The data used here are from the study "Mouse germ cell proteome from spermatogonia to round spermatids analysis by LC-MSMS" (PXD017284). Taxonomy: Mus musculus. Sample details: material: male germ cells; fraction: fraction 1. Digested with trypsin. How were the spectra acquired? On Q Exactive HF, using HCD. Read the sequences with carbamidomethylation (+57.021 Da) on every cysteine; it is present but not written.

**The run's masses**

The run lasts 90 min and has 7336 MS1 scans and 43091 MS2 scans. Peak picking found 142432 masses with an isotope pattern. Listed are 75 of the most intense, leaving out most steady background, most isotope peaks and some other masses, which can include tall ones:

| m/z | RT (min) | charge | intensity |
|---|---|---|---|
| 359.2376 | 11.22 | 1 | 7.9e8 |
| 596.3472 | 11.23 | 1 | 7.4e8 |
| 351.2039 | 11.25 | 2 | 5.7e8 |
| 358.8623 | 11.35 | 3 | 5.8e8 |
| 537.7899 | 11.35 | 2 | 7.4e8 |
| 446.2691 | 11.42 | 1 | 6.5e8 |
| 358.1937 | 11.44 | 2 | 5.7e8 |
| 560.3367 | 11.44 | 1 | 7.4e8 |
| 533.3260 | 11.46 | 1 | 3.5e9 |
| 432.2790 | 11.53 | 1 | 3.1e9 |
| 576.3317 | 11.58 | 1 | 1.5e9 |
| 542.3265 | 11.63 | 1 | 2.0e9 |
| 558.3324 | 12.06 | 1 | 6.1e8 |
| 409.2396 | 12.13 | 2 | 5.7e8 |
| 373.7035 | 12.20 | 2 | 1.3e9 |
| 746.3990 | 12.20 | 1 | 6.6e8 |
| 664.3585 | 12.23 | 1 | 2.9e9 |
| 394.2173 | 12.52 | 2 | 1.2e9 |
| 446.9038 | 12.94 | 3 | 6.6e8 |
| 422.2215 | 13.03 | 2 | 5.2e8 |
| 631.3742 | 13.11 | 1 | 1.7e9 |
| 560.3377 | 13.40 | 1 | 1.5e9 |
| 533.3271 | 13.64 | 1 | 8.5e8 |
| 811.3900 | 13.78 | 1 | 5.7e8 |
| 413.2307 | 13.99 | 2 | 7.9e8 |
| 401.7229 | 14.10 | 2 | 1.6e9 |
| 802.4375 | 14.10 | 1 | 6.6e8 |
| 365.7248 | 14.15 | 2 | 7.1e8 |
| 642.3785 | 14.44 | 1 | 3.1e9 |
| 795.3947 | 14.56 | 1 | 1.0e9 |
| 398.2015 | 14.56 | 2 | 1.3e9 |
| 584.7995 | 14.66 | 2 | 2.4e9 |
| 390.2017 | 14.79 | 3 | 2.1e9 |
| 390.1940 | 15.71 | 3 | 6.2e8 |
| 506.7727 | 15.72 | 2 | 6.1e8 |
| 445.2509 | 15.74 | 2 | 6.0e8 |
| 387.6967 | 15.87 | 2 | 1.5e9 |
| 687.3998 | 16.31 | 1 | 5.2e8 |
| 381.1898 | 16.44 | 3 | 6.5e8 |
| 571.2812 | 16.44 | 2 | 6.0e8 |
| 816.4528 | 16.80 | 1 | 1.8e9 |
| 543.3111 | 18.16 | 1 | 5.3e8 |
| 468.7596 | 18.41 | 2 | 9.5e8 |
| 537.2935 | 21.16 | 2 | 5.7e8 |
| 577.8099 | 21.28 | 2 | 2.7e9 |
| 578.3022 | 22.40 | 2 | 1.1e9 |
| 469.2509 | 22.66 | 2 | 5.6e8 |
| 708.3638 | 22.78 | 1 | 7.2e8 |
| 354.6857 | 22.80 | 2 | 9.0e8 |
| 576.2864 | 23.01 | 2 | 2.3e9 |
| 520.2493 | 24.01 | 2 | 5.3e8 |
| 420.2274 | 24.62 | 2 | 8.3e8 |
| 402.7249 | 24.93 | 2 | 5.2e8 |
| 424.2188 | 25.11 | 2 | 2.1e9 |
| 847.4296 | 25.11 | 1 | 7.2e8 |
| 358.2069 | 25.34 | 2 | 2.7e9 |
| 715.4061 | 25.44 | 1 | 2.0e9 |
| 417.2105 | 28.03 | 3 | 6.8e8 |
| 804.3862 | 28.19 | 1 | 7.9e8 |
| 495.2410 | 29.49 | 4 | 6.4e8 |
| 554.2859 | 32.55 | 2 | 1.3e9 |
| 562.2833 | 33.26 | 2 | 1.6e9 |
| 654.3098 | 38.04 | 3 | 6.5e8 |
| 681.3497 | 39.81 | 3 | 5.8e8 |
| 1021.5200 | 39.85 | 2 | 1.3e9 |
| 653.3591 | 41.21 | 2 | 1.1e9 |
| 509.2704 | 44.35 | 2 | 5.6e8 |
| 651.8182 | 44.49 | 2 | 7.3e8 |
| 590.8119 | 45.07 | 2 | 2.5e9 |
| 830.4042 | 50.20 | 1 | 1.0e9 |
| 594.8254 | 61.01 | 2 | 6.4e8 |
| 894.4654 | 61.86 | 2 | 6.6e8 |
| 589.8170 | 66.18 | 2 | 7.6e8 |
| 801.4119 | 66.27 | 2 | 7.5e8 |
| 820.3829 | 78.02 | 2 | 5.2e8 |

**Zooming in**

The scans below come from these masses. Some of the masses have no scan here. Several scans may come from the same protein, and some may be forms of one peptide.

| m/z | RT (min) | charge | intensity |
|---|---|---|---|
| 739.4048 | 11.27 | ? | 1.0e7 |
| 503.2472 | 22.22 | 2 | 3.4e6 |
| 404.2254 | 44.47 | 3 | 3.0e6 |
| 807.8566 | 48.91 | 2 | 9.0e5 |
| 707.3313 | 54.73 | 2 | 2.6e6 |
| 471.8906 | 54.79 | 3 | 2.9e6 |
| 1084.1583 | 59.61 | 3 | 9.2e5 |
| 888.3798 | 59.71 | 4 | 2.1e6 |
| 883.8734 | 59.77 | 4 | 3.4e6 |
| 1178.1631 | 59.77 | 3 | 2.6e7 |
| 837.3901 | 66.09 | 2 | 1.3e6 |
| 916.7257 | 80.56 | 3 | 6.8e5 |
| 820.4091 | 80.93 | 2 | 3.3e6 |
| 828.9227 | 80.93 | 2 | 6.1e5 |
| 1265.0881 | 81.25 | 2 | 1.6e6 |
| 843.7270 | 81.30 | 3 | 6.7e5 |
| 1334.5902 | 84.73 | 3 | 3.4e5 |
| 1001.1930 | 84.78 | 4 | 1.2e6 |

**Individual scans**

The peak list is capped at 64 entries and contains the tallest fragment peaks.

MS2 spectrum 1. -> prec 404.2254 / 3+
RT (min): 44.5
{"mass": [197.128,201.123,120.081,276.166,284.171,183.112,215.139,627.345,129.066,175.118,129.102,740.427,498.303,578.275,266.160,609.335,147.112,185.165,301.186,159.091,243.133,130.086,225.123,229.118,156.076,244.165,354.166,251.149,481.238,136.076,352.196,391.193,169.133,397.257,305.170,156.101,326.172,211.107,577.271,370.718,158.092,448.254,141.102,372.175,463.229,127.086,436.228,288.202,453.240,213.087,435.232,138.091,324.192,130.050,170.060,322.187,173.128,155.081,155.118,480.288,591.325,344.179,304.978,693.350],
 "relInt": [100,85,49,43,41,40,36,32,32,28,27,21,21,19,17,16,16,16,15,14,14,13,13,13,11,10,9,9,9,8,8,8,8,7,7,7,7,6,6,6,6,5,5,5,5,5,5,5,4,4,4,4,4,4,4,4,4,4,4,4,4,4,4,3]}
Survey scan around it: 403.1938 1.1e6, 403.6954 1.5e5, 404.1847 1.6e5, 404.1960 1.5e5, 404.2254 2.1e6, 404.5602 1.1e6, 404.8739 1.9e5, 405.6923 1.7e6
Matches:
* EIEVIETLHK [0.99]
Protein: Origin recognition complex subunit 6 (Orc6, Q9WUJ8)
Fragment ions: y2 (284.171), a2 (215.139), y5 (627.345), y1-H2O (129.102), y6 (740.427), y4 (498.303), y2-H2O (266.160), y5-H2O (609.335), y1 (147.112), b2 (243.133), y1-NH3 (130.086), b2-H2O (225.123), b3-H2O (354.166), internal-ETLH (481.238), internal-TLH (352.196), y3 (397.257), y5-H2O 2+ (305.170), y6 2+ (370.718), b3 (372.175), y4-H2O (480.288), a3 (344.179)

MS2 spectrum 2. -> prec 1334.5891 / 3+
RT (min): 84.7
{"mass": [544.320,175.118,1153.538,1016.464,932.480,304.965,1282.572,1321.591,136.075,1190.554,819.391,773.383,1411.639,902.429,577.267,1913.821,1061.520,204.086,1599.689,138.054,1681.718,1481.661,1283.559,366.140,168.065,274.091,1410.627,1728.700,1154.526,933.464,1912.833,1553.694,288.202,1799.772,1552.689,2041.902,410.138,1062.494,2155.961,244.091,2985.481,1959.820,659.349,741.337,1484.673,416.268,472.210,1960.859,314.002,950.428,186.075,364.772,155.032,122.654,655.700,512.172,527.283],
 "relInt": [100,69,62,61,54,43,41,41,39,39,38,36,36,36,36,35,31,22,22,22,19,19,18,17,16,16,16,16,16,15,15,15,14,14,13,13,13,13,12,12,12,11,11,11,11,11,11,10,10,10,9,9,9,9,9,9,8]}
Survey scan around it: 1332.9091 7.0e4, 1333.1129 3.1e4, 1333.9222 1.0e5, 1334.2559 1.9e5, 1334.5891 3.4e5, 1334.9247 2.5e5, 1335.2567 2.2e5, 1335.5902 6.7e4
Matches:
* DRAEAYLIEEMYDEAIQDYEAAQEHNENDQQIR at M+2 [0.99]
Protein: DnaJ homolog subfamily C member 3 (Dnajc3, Q91YW3)
Fragment ions: y4 (544.320), y1 (175.118), y9 (1153.538), y8 (1016.464), b8 (932.480), y10 (1282.572), b11 (1321.591), Y immonium (136.075), b10 (1190.554), b7 (819.391), y6 (773.383), y11 isotope (1411.639), y7 (902.429), y9 2+ (577.267), b16 isotope (1913.821), b9 (1061.520), b13 (1599.689), y14 (1681.718), y12 (1481.661), y11 (1410.627), b29 2+ (1728.700), b16 (1912.833), y13 isotope (1553.694), y2 (288.202), b15 (1799.772), y13 (1552.689), internal-MYD (410.138), b18 (2155.961), internal-QD (244.091), y16 (1959.820), y5 (659.349), y12 2+ (741.337), b12 (1484.673), y3 (416.268), b4 (472.210), y4-NH3 (527.283)

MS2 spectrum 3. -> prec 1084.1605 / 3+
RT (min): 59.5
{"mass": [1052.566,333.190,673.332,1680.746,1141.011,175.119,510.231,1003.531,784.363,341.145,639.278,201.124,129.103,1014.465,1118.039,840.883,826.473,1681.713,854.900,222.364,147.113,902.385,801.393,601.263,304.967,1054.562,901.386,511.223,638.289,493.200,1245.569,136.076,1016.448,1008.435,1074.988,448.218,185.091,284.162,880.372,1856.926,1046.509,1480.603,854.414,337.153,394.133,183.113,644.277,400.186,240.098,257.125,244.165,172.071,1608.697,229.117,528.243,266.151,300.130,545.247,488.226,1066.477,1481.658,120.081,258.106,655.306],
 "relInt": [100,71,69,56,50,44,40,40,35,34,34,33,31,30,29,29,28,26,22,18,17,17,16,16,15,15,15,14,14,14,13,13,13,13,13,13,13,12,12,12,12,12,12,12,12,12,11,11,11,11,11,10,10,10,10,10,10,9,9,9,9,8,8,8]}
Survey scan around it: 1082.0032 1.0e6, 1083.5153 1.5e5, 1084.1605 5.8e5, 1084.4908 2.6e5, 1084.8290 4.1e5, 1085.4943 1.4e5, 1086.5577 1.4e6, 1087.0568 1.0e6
Matches:
* EVGNQQIAEPSVMGEPNSHSELDQPQDWK at M+1 [0.90]
Protein: Double-strand-break repair protein rad21-like protein 1 (Rad21l1, A2AU37)
Fragment ions: y2 (333.190), y5 (673.332), y14 (1680.746), y20 2+ (1141.011), b5-H2O (510.231), y6-NH3 (784.363), internal-EPN (341.145), b6-NH3 (639.278), a2 (201.124), y1-H2O (129.103), y14 2+ (840.883), y1 (147.113), y6 (801.393), internal-PSVMGE (601.263), b5-NH3 (511.223), b6-H2O (638.289), y10 (1245.569), y3 (448.218), internal-PSV (284.162), b4 (400.186), b2 (229.117), b5 (528.243), internal-PSV-H2O (266.151), internal-GNQ (300.130)

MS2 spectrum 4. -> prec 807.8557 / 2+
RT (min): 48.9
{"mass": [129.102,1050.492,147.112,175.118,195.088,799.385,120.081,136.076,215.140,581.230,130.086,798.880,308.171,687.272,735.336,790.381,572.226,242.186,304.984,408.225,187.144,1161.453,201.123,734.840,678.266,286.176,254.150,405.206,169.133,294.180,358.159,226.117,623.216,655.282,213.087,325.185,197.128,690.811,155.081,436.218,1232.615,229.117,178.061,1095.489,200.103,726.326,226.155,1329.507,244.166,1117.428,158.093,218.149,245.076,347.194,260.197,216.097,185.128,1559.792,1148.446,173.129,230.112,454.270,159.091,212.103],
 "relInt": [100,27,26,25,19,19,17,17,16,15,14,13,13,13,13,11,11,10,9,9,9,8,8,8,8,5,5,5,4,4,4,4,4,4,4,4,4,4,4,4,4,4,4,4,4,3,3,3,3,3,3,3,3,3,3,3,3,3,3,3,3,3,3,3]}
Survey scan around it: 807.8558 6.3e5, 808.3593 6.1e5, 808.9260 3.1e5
Matches: none found

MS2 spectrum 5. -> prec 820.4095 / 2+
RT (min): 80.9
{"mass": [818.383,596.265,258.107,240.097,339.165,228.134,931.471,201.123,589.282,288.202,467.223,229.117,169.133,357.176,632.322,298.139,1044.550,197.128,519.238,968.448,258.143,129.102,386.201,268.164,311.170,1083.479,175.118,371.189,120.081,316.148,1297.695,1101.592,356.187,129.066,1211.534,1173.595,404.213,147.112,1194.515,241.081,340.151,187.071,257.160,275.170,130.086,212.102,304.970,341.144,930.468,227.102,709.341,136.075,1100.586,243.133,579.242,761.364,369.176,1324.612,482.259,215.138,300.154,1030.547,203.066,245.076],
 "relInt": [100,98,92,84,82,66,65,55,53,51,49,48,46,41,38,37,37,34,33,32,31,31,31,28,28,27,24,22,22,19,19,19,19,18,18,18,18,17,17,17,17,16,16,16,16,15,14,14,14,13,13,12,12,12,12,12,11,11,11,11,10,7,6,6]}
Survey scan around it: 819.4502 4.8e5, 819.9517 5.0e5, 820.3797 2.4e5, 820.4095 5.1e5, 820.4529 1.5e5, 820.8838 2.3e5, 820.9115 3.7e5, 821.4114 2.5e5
Matches:
* [Gln->pyro-Glu]-QQVQELLGELDEQK [0.99]
Protein: Epidermal growth factor receptor substrate 15 (Eps15, P42567)
Fragment ions: y7 (818.383), b5 (596.265), internal-QE (258.107), b2 (240.097), b3 (339.165), internal-QV (228.134), y8 (931.471), internal-LD-CO (201.123), b4 (467.223), internal-LD (229.117), internal-VQE (357.176), y5 (632.322), y9 (1044.550), y4 (519.238), y2-NH3 (258.143), y1-H2O (129.102), y3-H2O (386.201), a3 (311.170), internal-QEL (371.189), y10 (1173.595), y3 (404.213), y1 (147.112), internal-GE (187.071), y2-H2O (257.160), y2 (275.170), y1-NH3 (130.086), a2 (212.102), internal-EL (243.133), b5-NH3 (579.242), y6 (761.364), internal-EL-CO (215.138), internal-LGE (300.154), internal-DE (245.076)

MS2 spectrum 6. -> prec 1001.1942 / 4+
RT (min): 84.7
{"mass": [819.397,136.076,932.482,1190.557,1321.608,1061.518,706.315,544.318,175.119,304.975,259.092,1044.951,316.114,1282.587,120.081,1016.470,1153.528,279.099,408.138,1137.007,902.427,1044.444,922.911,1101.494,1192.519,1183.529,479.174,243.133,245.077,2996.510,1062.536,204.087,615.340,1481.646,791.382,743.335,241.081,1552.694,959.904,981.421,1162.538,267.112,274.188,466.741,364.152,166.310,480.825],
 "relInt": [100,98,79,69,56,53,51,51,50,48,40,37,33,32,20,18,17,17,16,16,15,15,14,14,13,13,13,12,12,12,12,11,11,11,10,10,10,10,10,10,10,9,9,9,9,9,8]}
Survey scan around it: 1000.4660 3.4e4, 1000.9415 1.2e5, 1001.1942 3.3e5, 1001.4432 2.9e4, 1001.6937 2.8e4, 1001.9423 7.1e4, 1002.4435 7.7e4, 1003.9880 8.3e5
Matches:
* DRAEAYLIEEMYDEAIQDYEAAQEHNENDQQIR at M+2 [0.90]
* DRAEAYLIEEMYDEAIQ[Deamidated]DYEAAQEHNENDQQIR at M+1 [0.05]
Protein: DnaJ homolog subfamily C member 3 (Dnajc3, Q91YW3)
Fragment ions under the best match: b7 (819.397), Y immonium (136.076), b8 (932.482), b10 (1190.557), b11 (1321.608), b9 (1061.518), b6 (706.315), y4 (544.318), y1 (175.119), internal-EE (259.092), y17 2+ isotope (1044.951), internal-DEA (316.114), y10 (1282.587), y8 (1016.470), y9 (1153.528), internal-YDE (408.138), y7 (902.427), y17 2+ (1044.444), y15 2+ (922.911), y20-NH3 2+ (1192.519), internal-YDEA (479.174), internal-IE (243.133), internal-DE (245.077), y12 (1481.646), internal-EE-H2O (241.081), y13 (1552.694), b8 2+ (466.741)

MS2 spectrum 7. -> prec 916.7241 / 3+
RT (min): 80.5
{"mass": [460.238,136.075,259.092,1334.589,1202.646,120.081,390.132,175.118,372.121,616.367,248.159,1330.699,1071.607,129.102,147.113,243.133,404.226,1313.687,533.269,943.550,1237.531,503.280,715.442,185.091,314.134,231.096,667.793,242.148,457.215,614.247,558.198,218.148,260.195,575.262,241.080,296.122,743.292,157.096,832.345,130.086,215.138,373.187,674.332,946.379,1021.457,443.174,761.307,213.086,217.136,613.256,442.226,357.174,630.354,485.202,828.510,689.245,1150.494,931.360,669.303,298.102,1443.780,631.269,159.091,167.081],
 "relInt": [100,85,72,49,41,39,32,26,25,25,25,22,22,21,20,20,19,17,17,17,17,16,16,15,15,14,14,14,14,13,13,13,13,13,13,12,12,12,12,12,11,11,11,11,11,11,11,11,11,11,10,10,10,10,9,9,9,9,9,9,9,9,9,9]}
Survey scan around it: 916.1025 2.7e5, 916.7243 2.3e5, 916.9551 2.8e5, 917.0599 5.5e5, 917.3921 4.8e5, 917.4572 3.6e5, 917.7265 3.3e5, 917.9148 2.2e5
Matches:
* EADPSNFANFSAYPSEEDMIEWAK [0.99]
Protein: Epidermal growth factor receptor substrate 15 (Eps15, P42567)
Fragment ions: Y immonium (136.075), y11 (1334.589), F immonium (120.081), y1-H2O (129.102), y1 (147.113), y3 (404.226), y4 (533.269), y10 (1237.531), internal-PSE (314.134), y11 2+ (667.793), b6 (614.247), internal-PSEED (558.198), y2 (218.148), internal-PSE-H2O (296.122), b7-H2O (743.292), b8 (832.345), y1-NH3 (130.086), b9 (946.379), y8 (1021.457), internal-PSEE (443.174), b7 (761.307), y9 (1150.494), b3-H2O (298.102), W immonium (159.091)

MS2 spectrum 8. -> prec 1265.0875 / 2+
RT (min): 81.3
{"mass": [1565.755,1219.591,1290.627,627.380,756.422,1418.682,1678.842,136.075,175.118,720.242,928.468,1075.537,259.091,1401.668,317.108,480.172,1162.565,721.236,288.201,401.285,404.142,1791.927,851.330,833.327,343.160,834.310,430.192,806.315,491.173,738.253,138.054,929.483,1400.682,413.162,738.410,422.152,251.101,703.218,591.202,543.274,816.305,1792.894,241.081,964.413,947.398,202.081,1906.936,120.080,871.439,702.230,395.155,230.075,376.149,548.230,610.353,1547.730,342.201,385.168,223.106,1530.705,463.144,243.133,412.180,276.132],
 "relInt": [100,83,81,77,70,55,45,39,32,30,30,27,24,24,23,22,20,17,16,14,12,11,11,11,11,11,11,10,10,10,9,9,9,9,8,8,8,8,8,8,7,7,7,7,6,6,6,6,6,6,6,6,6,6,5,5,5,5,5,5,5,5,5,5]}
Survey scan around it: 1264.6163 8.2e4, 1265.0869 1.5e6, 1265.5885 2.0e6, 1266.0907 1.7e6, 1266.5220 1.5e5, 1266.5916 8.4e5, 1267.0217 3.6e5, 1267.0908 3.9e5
Matches:
* EEYSNDLLFQAGSFGDEPEILR [0.99]
Protein: Double-strand-break repair protein rad21-like protein 1 (Rad21l1, A2AU37)
Fragment ions: y14 (1565.755), y11 (1219.591), y12 (1290.627), y5 (627.380), y6 (756.422), y13 (1418.682), y15 (1678.842), Y immonium (136.075), y1 (175.118), b6-H2O (720.242), y8 (928.468), y9 (1075.537), b2 (259.091), y13-NH3 (1401.668), internal-SND (317.108), internal-YSND (480.172), y10 (1162.565), b6-NH3 (721.236), y2 (288.201), y3 (401.285), b3-H2O (404.142), y16 (1791.927), b7 (851.330), b7-H2O (833.327), internal-NDL (343.160), b7-NH3 (834.310), internal-SNDL (430.192), b4-H2O (491.173), b6 (738.253), y13-H2O (1400.682), y6-H2O (738.410), b3 (422.152), internal-YS (251.101), b2-H2O (241.081), b8 (964.413), b8-NH3 (947.398), internal-SN (202.081), y17 (1906.936), F immonium (120.080), y7 (871.439), internal-ND (230.075), y5-NH3 (610.353), y14-H2O (1547.730), internal-DLL (342.201), internal-YS-CO (223.106), internal-EI (243.133), internal-FQ (276.132)

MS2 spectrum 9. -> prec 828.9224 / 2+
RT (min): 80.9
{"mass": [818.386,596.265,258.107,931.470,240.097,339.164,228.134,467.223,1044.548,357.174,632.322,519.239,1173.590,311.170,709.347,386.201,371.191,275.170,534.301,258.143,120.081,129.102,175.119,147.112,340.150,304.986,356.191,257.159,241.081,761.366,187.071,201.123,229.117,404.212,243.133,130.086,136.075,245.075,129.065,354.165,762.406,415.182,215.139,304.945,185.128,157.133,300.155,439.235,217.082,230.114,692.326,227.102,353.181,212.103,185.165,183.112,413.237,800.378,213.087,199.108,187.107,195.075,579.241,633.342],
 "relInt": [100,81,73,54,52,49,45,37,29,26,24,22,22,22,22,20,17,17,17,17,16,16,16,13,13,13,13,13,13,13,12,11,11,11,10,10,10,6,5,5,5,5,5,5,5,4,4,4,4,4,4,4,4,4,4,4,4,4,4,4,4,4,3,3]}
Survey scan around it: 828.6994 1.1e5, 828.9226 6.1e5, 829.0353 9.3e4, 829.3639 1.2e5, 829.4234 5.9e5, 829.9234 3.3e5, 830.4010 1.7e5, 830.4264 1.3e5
Against scan 5, the neutral mass is about 17.03 Da heavier. Shared peaks include scan 5's y3, y4, y5, y6, y7, y8, y9 and y10. Moved by the same mass: that scan's b3 to 356.191.
Matches:
* QQVQELLGELDEQK [0.99]
Protein: Epidermal growth factor receptor substrate 15 (Eps15, P42567)
Fragment ions: y7 (818.386), b5-NH3 (596.265), internal-QE (258.107), y8 (931.470), b2-NH3 (240.097), b3-NH3 (339.164), internal-QV (228.134), b4-NH3 (467.223), y9 (1044.548), internal-VQE (357.174), y5 (632.322), y4 (519.239), y10 (1173.590), b6-NH3 (709.347), y3-H2O (386.201), internal-QEL (371.191), y2 (275.170), y2-NH3 (258.143), y1-H2O (129.102), y1 (147.112), b3 (356.191), y2-H2O (257.159), y6 (761.366), internal-GE (187.071), internal-LD-CO (201.123), internal-LD (229.117), y3 (404.212), internal-EL (243.133), y1-NH3 (130.086), internal-DE (245.075), internal-GELD (415.182), internal-EL-CO (215.139), internal-LGE (300.155), internal-DE-CO (217.082), internal-QE-CO (230.114), internal-QEL-H2O (353.181), internal-ELLG (413.237), y7-H2O (800.378)

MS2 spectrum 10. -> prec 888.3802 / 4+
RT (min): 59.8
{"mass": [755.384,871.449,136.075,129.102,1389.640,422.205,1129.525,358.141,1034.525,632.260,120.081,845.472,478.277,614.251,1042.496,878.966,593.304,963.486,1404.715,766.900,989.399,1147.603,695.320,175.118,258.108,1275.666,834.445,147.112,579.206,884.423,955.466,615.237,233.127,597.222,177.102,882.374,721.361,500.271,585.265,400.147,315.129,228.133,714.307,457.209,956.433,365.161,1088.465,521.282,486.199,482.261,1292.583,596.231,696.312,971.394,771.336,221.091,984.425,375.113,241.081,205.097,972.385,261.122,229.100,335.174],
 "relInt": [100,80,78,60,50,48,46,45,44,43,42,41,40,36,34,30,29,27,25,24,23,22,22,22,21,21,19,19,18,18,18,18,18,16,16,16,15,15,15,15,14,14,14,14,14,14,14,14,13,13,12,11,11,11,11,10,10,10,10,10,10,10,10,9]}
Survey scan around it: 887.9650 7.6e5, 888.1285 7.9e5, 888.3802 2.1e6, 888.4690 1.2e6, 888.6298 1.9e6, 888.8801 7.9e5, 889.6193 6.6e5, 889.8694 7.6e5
Matches:
* QGSGSSQPM[Oxidation]EVQEGYGFGSDDPYSSAEPHVSGMK at M+2 [0.85]
* none of these [0.15]
Protein: Transcription intermediary factor 1-beta (Trim28, Q62318)
Fragment ions: y7 (755.384), Y immonium (136.075), y1-H2O (129.102), y13 (1389.640), y4 (422.205), y11 (1129.525), b7 (632.260), F immonium (120.081), b7-H2O (614.251), y10 (1042.496), y13 2+ (695.320), internal-QE (258.108), y1 (147.112), y8 (884.423), y9 (955.466), b7-NH3 (615.237), internal-GF-CO (177.102), y17 2+ (882.374), b5-NH3 (400.147), internal-QEG (315.129), internal-VQ (228.133), b6-H2O (486.199), y12 (1292.583), internal-GY (221.091), y19 2+ (984.425), internal-GSDD (375.113), internal-GF (205.097), y2-NH3 (261.122), y3 (335.174)

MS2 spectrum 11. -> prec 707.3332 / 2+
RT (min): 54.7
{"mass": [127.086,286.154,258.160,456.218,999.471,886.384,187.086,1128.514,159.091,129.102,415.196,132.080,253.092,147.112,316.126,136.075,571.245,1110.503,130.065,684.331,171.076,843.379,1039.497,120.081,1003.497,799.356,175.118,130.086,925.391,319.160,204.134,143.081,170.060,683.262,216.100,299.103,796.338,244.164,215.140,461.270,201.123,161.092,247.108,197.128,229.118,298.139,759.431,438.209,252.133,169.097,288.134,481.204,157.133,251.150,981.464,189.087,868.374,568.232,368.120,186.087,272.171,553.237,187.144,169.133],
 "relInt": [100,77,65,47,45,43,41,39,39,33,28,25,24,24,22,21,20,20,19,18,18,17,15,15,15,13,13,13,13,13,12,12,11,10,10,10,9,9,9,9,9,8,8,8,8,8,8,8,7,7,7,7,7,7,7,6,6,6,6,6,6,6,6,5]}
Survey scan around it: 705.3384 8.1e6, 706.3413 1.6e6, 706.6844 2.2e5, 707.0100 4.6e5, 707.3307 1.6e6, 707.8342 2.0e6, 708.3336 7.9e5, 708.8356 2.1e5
Matches:
* VWELSDIDHDGK [0.99]
Protein: Epidermal growth factor receptor substrate 15 (Eps15, P42567)
Fragment ions: b2 (286.154), a2 (258.160), y4 (456.218), y9 (999.471), y8 (886.384), y10 (1128.514), W immonium (159.091), y1-H2O (129.102), b3 (415.196), internal-DH (253.092), y1 (147.112), internal-WE (316.126), y5 (571.245), y10-H2O (1110.503), y6 (684.331), y7 (799.356), y1-NH3 (130.086), y3 (319.160), y2 (204.134), internal-LS (201.123), internal-DI (229.118), y4-H2O (438.209), internal-WE-CO (288.134), internal-DIDH (481.204), y9-H2O (981.464), y8-H2O (868.374), internal-DHD (368.120), y5-H2O (553.237)

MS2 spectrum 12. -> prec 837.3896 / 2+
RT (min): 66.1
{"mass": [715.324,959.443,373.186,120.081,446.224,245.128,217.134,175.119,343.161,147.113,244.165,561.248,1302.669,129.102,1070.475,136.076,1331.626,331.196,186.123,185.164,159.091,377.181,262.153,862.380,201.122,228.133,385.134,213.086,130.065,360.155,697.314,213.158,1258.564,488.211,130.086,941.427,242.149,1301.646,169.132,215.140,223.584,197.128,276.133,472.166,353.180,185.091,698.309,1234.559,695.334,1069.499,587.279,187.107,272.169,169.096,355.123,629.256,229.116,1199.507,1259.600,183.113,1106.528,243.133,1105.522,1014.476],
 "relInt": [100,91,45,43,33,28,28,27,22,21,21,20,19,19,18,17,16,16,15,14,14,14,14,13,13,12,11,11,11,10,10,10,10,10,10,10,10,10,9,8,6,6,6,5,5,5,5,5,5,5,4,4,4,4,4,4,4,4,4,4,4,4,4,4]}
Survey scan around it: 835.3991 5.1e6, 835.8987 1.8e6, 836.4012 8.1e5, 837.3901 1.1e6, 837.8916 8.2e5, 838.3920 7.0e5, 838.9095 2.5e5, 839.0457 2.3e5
Matches:
* LNDPFQPFPGN[Deamidated]DSPK [0.98]
Protein: Epidermal growth factor receptor substrate 15 (Eps15, P42567)
Fragment ions: y7 (715.324), b8 (959.443), internal-PFQ (373.186), F immonium (120.081), y4 (446.224), internal-PF (245.128), internal-PF-CO (217.134), b3 (343.161), y1 (147.113), y2 (244.165), y5 (561.248), y1-H2O (129.102), y10-NH3 (1070.475), y12 (1331.626), y3 (331.196), y8 (862.380), b2 (228.133), internal-PGN[Deamidated]D (385.134), internal-DP (213.086), internal-DPF (360.155), y7-H2O (697.314), internal-DPFQ (488.211), y1-NH3 (130.086), y9-H2O (941.427), internal-FQ (276.133), internal-PGN[Deamidated]DS (472.166), internal-SP (185.091), b6-NH3 (698.309), y11 (1234.559), y10-H2O (1069.499), b5 (587.279), internal-PFPGN[Deamidated]D (629.256)

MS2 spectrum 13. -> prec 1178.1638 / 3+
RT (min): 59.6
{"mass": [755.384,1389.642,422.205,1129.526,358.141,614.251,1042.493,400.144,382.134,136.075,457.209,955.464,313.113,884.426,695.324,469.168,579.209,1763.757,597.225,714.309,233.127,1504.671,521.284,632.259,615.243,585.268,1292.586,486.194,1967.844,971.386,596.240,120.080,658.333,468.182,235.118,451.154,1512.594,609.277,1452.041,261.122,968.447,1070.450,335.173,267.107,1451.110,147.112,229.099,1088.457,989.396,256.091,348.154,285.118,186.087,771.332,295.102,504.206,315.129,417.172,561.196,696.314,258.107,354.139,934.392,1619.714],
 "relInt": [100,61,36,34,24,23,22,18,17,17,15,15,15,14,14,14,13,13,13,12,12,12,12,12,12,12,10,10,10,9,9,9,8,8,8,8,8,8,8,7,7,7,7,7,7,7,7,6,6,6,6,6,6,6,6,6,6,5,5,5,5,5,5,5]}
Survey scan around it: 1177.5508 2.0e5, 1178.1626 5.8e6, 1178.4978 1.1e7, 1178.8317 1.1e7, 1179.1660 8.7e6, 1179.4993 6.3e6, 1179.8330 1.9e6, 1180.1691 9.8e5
Matches:
* QGSGSSQPMEVQEGYGFGSDDPYSSAEPHVSGMK [0.99]
Protein: Transcription intermediary factor 1-beta (Trim28, Q62318)
Fragment ions: y7 (755.384), y13 (1389.642), y4 (422.205), y11 (1129.526), internal-PME (358.141), b7-H2O (614.251), y10 (1042.493), b5-NH3 (400.144), Y immonium (136.075), internal-PMEV (457.209), y9 (955.464), b4-NH3 (313.113), y8 (884.426), y13 2+ (695.324), y17 (1763.757), internal-PMEVQE (714.309), y14 (1504.671), b7 (632.259), internal-PMEVQ (585.268), y12 (1292.586), b6-H2O (486.194), y19 (1967.844), b10-H2O (971.386), F immonium (120.080), y6 (658.333), internal-PH (235.118), internal-PHVSGM (609.277), y2-NH3 (261.122), b11-H2O (1070.450), y3 (335.173), y27 2+ (1451.110), y1 (147.112), internal-PM (229.099), b11 (1088.457), b10 (989.396), b3-NH3 (256.091), internal-PYS (348.154), b2 (186.087), b6 (504.206), internal-QEG (315.129), b5 (417.172), internal-QE (258.107)

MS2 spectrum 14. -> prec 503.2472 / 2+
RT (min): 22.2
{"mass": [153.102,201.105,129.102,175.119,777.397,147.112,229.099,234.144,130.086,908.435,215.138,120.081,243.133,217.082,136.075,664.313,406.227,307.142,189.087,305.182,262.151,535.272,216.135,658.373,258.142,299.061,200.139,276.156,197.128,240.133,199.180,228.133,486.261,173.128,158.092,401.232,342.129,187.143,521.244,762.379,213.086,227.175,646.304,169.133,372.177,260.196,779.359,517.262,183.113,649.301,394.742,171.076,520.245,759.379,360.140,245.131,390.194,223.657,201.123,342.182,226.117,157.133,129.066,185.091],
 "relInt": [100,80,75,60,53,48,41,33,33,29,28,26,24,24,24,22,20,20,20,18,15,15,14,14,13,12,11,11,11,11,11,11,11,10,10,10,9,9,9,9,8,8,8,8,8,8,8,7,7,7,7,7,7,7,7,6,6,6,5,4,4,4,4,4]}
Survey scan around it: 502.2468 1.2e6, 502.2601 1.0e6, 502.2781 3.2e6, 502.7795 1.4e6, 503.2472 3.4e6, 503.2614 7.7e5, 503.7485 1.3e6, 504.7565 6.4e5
Matches:
* PMLEETASK [0.99]
Protein: Epidermal growth factor receptor substrate 15 (Eps15, P42567)
Fragment ions: a2 (201.105), y1-H2O (129.102), y7 (777.397), y1 (147.112), b2 (229.099), y2 (234.144), y1-NH3 (130.086), y8 (908.435), y6 (664.313), y4 (406.227), y3 (305.182), y5 (535.272), y2-H2O (216.135), internal-EET-H2O (342.129), y6-H2O (646.304), internal-LEE (372.177), y5-H2O (517.262), y7-H2O (759.379), internal-EET (360.140), b3 (342.182)

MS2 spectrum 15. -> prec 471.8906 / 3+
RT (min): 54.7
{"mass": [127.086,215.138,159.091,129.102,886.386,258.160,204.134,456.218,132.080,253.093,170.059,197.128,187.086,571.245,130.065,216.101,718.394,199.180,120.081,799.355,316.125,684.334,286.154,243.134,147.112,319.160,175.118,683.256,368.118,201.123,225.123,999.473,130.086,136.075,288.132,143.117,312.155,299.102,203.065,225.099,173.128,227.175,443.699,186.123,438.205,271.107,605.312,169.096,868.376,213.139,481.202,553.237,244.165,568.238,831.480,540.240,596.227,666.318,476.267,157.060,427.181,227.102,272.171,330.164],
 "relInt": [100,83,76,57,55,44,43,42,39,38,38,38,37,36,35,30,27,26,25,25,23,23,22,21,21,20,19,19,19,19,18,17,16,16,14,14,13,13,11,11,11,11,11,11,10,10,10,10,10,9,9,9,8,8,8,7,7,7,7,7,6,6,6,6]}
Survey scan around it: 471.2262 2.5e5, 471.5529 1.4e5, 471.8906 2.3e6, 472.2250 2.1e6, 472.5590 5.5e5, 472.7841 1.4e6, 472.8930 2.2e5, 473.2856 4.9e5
Same neutral mass as scan 11, in a different charge state and at about the same time. Recurring here: scan 11's y2, y3, y4, y5, y6, y7, y8 and y9.
Matches:
* VWELSDIDHDGK [0.98]
Protein: Epidermal growth factor receptor substrate 15 (Eps15, P42567)
Fragment ions: W immonium (159.091), y1-H2O (129.102), y8 (886.386), a2 (258.160), y2 (204.134), y4 (456.218), y5 (571.245), y7 (799.355), y6 (684.334), b2 (286.154), y1 (147.112), y3 (319.160), internal-DHD (368.118), y9 (999.473), y1-NH3 (130.086), internal-ELS-H2O (312.155), y8 2+ (443.699), y2-H2O (186.123), y4-H2O (438.205), y8-H2O (868.376), internal-DIDH (481.202), y5-H2O (553.237), y6-H2O (666.318), internal-ELS (330.164)
Further peaks fit a co-eluting peptide: LLIESLEK/2 at m/z 472.78, with b2 (227.175), y4 (476.267), y5 (605.312), y6 (718.394), y7 (831.480)

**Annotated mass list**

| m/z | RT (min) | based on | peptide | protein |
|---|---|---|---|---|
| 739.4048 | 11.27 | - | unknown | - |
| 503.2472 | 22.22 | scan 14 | PMLEETASK | Eps15 |
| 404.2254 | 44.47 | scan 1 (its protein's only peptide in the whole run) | EIEVIETLHK | Orc6 (rests on one peptide) |
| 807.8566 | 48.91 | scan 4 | unknown | - |
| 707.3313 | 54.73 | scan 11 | VWELSDIDHDGK | Eps15 |
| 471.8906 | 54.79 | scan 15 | VWELSDIDHDGK | Eps15 |
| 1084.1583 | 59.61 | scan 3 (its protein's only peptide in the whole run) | EVGNQQIAEPSVMGEPNSHSELDQPQDWK at M+1 | Rad21l1 (rests on one peptide) |
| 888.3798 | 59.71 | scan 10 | QGSGSSQPM[Oxidation]EVQEGYGFGSDDPYSSAEPHVSGMK at M+2 | Trim28 |
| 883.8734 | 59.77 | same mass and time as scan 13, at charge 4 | QGSGSSQPMEVQEGYGFGSDDPYSSAEPHVSGMK | Trim28 |
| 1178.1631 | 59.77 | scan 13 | QGSGSSQPMEVQEGYGFGSDDPYSSAEPHVSGMK | Trim28 |
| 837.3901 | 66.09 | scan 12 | LNDPFQPFPGN[Deamidated]DSPK | Eps15 |
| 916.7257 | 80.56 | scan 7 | EADPSNFANFSAYPSEEDMIEWAK | Eps15 |
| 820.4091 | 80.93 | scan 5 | [Gln->pyro-Glu]-QQVQELLGELDEQK | Eps15 |
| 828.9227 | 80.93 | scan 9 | QQVQELLGELDEQK | Eps15 |
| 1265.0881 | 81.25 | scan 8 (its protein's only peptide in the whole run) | EEYSNDLLFQAGSFGDEPEILR | Rad21l1 (rests on one peptide) |
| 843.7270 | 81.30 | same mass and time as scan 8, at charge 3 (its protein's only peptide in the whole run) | EEYSNDLLFQAGSFGDEPEILR | Rad21l1 (rests on one peptide) |
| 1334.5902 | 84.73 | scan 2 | DRAEAYLIEEMYDEAIQDYEAAQEHNENDQQIR at M+2 | Dnajc3 |
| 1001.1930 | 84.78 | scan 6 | DRAEAYLIEEMYDEAIQDYEAAQEHNENDQQIR at M+2 | Dnajc3 |

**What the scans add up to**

- Scans 3 and 8: 2 peptides of Double-strand-break repair protein rad21-like protein 1 (Rad21l1, A2AU37). These scans cover residues 145-166 and 385-413 of its 552 residues.
- Scans 5, 7, 9, 11, 12, 14 and 15: 5 peptides of Epidermal growth factor receptor substrate 15 (Eps15, P42567). These scans cover residues 168-179, 392-405, 757-765, 804-818 and 838-861 of its 897 residues.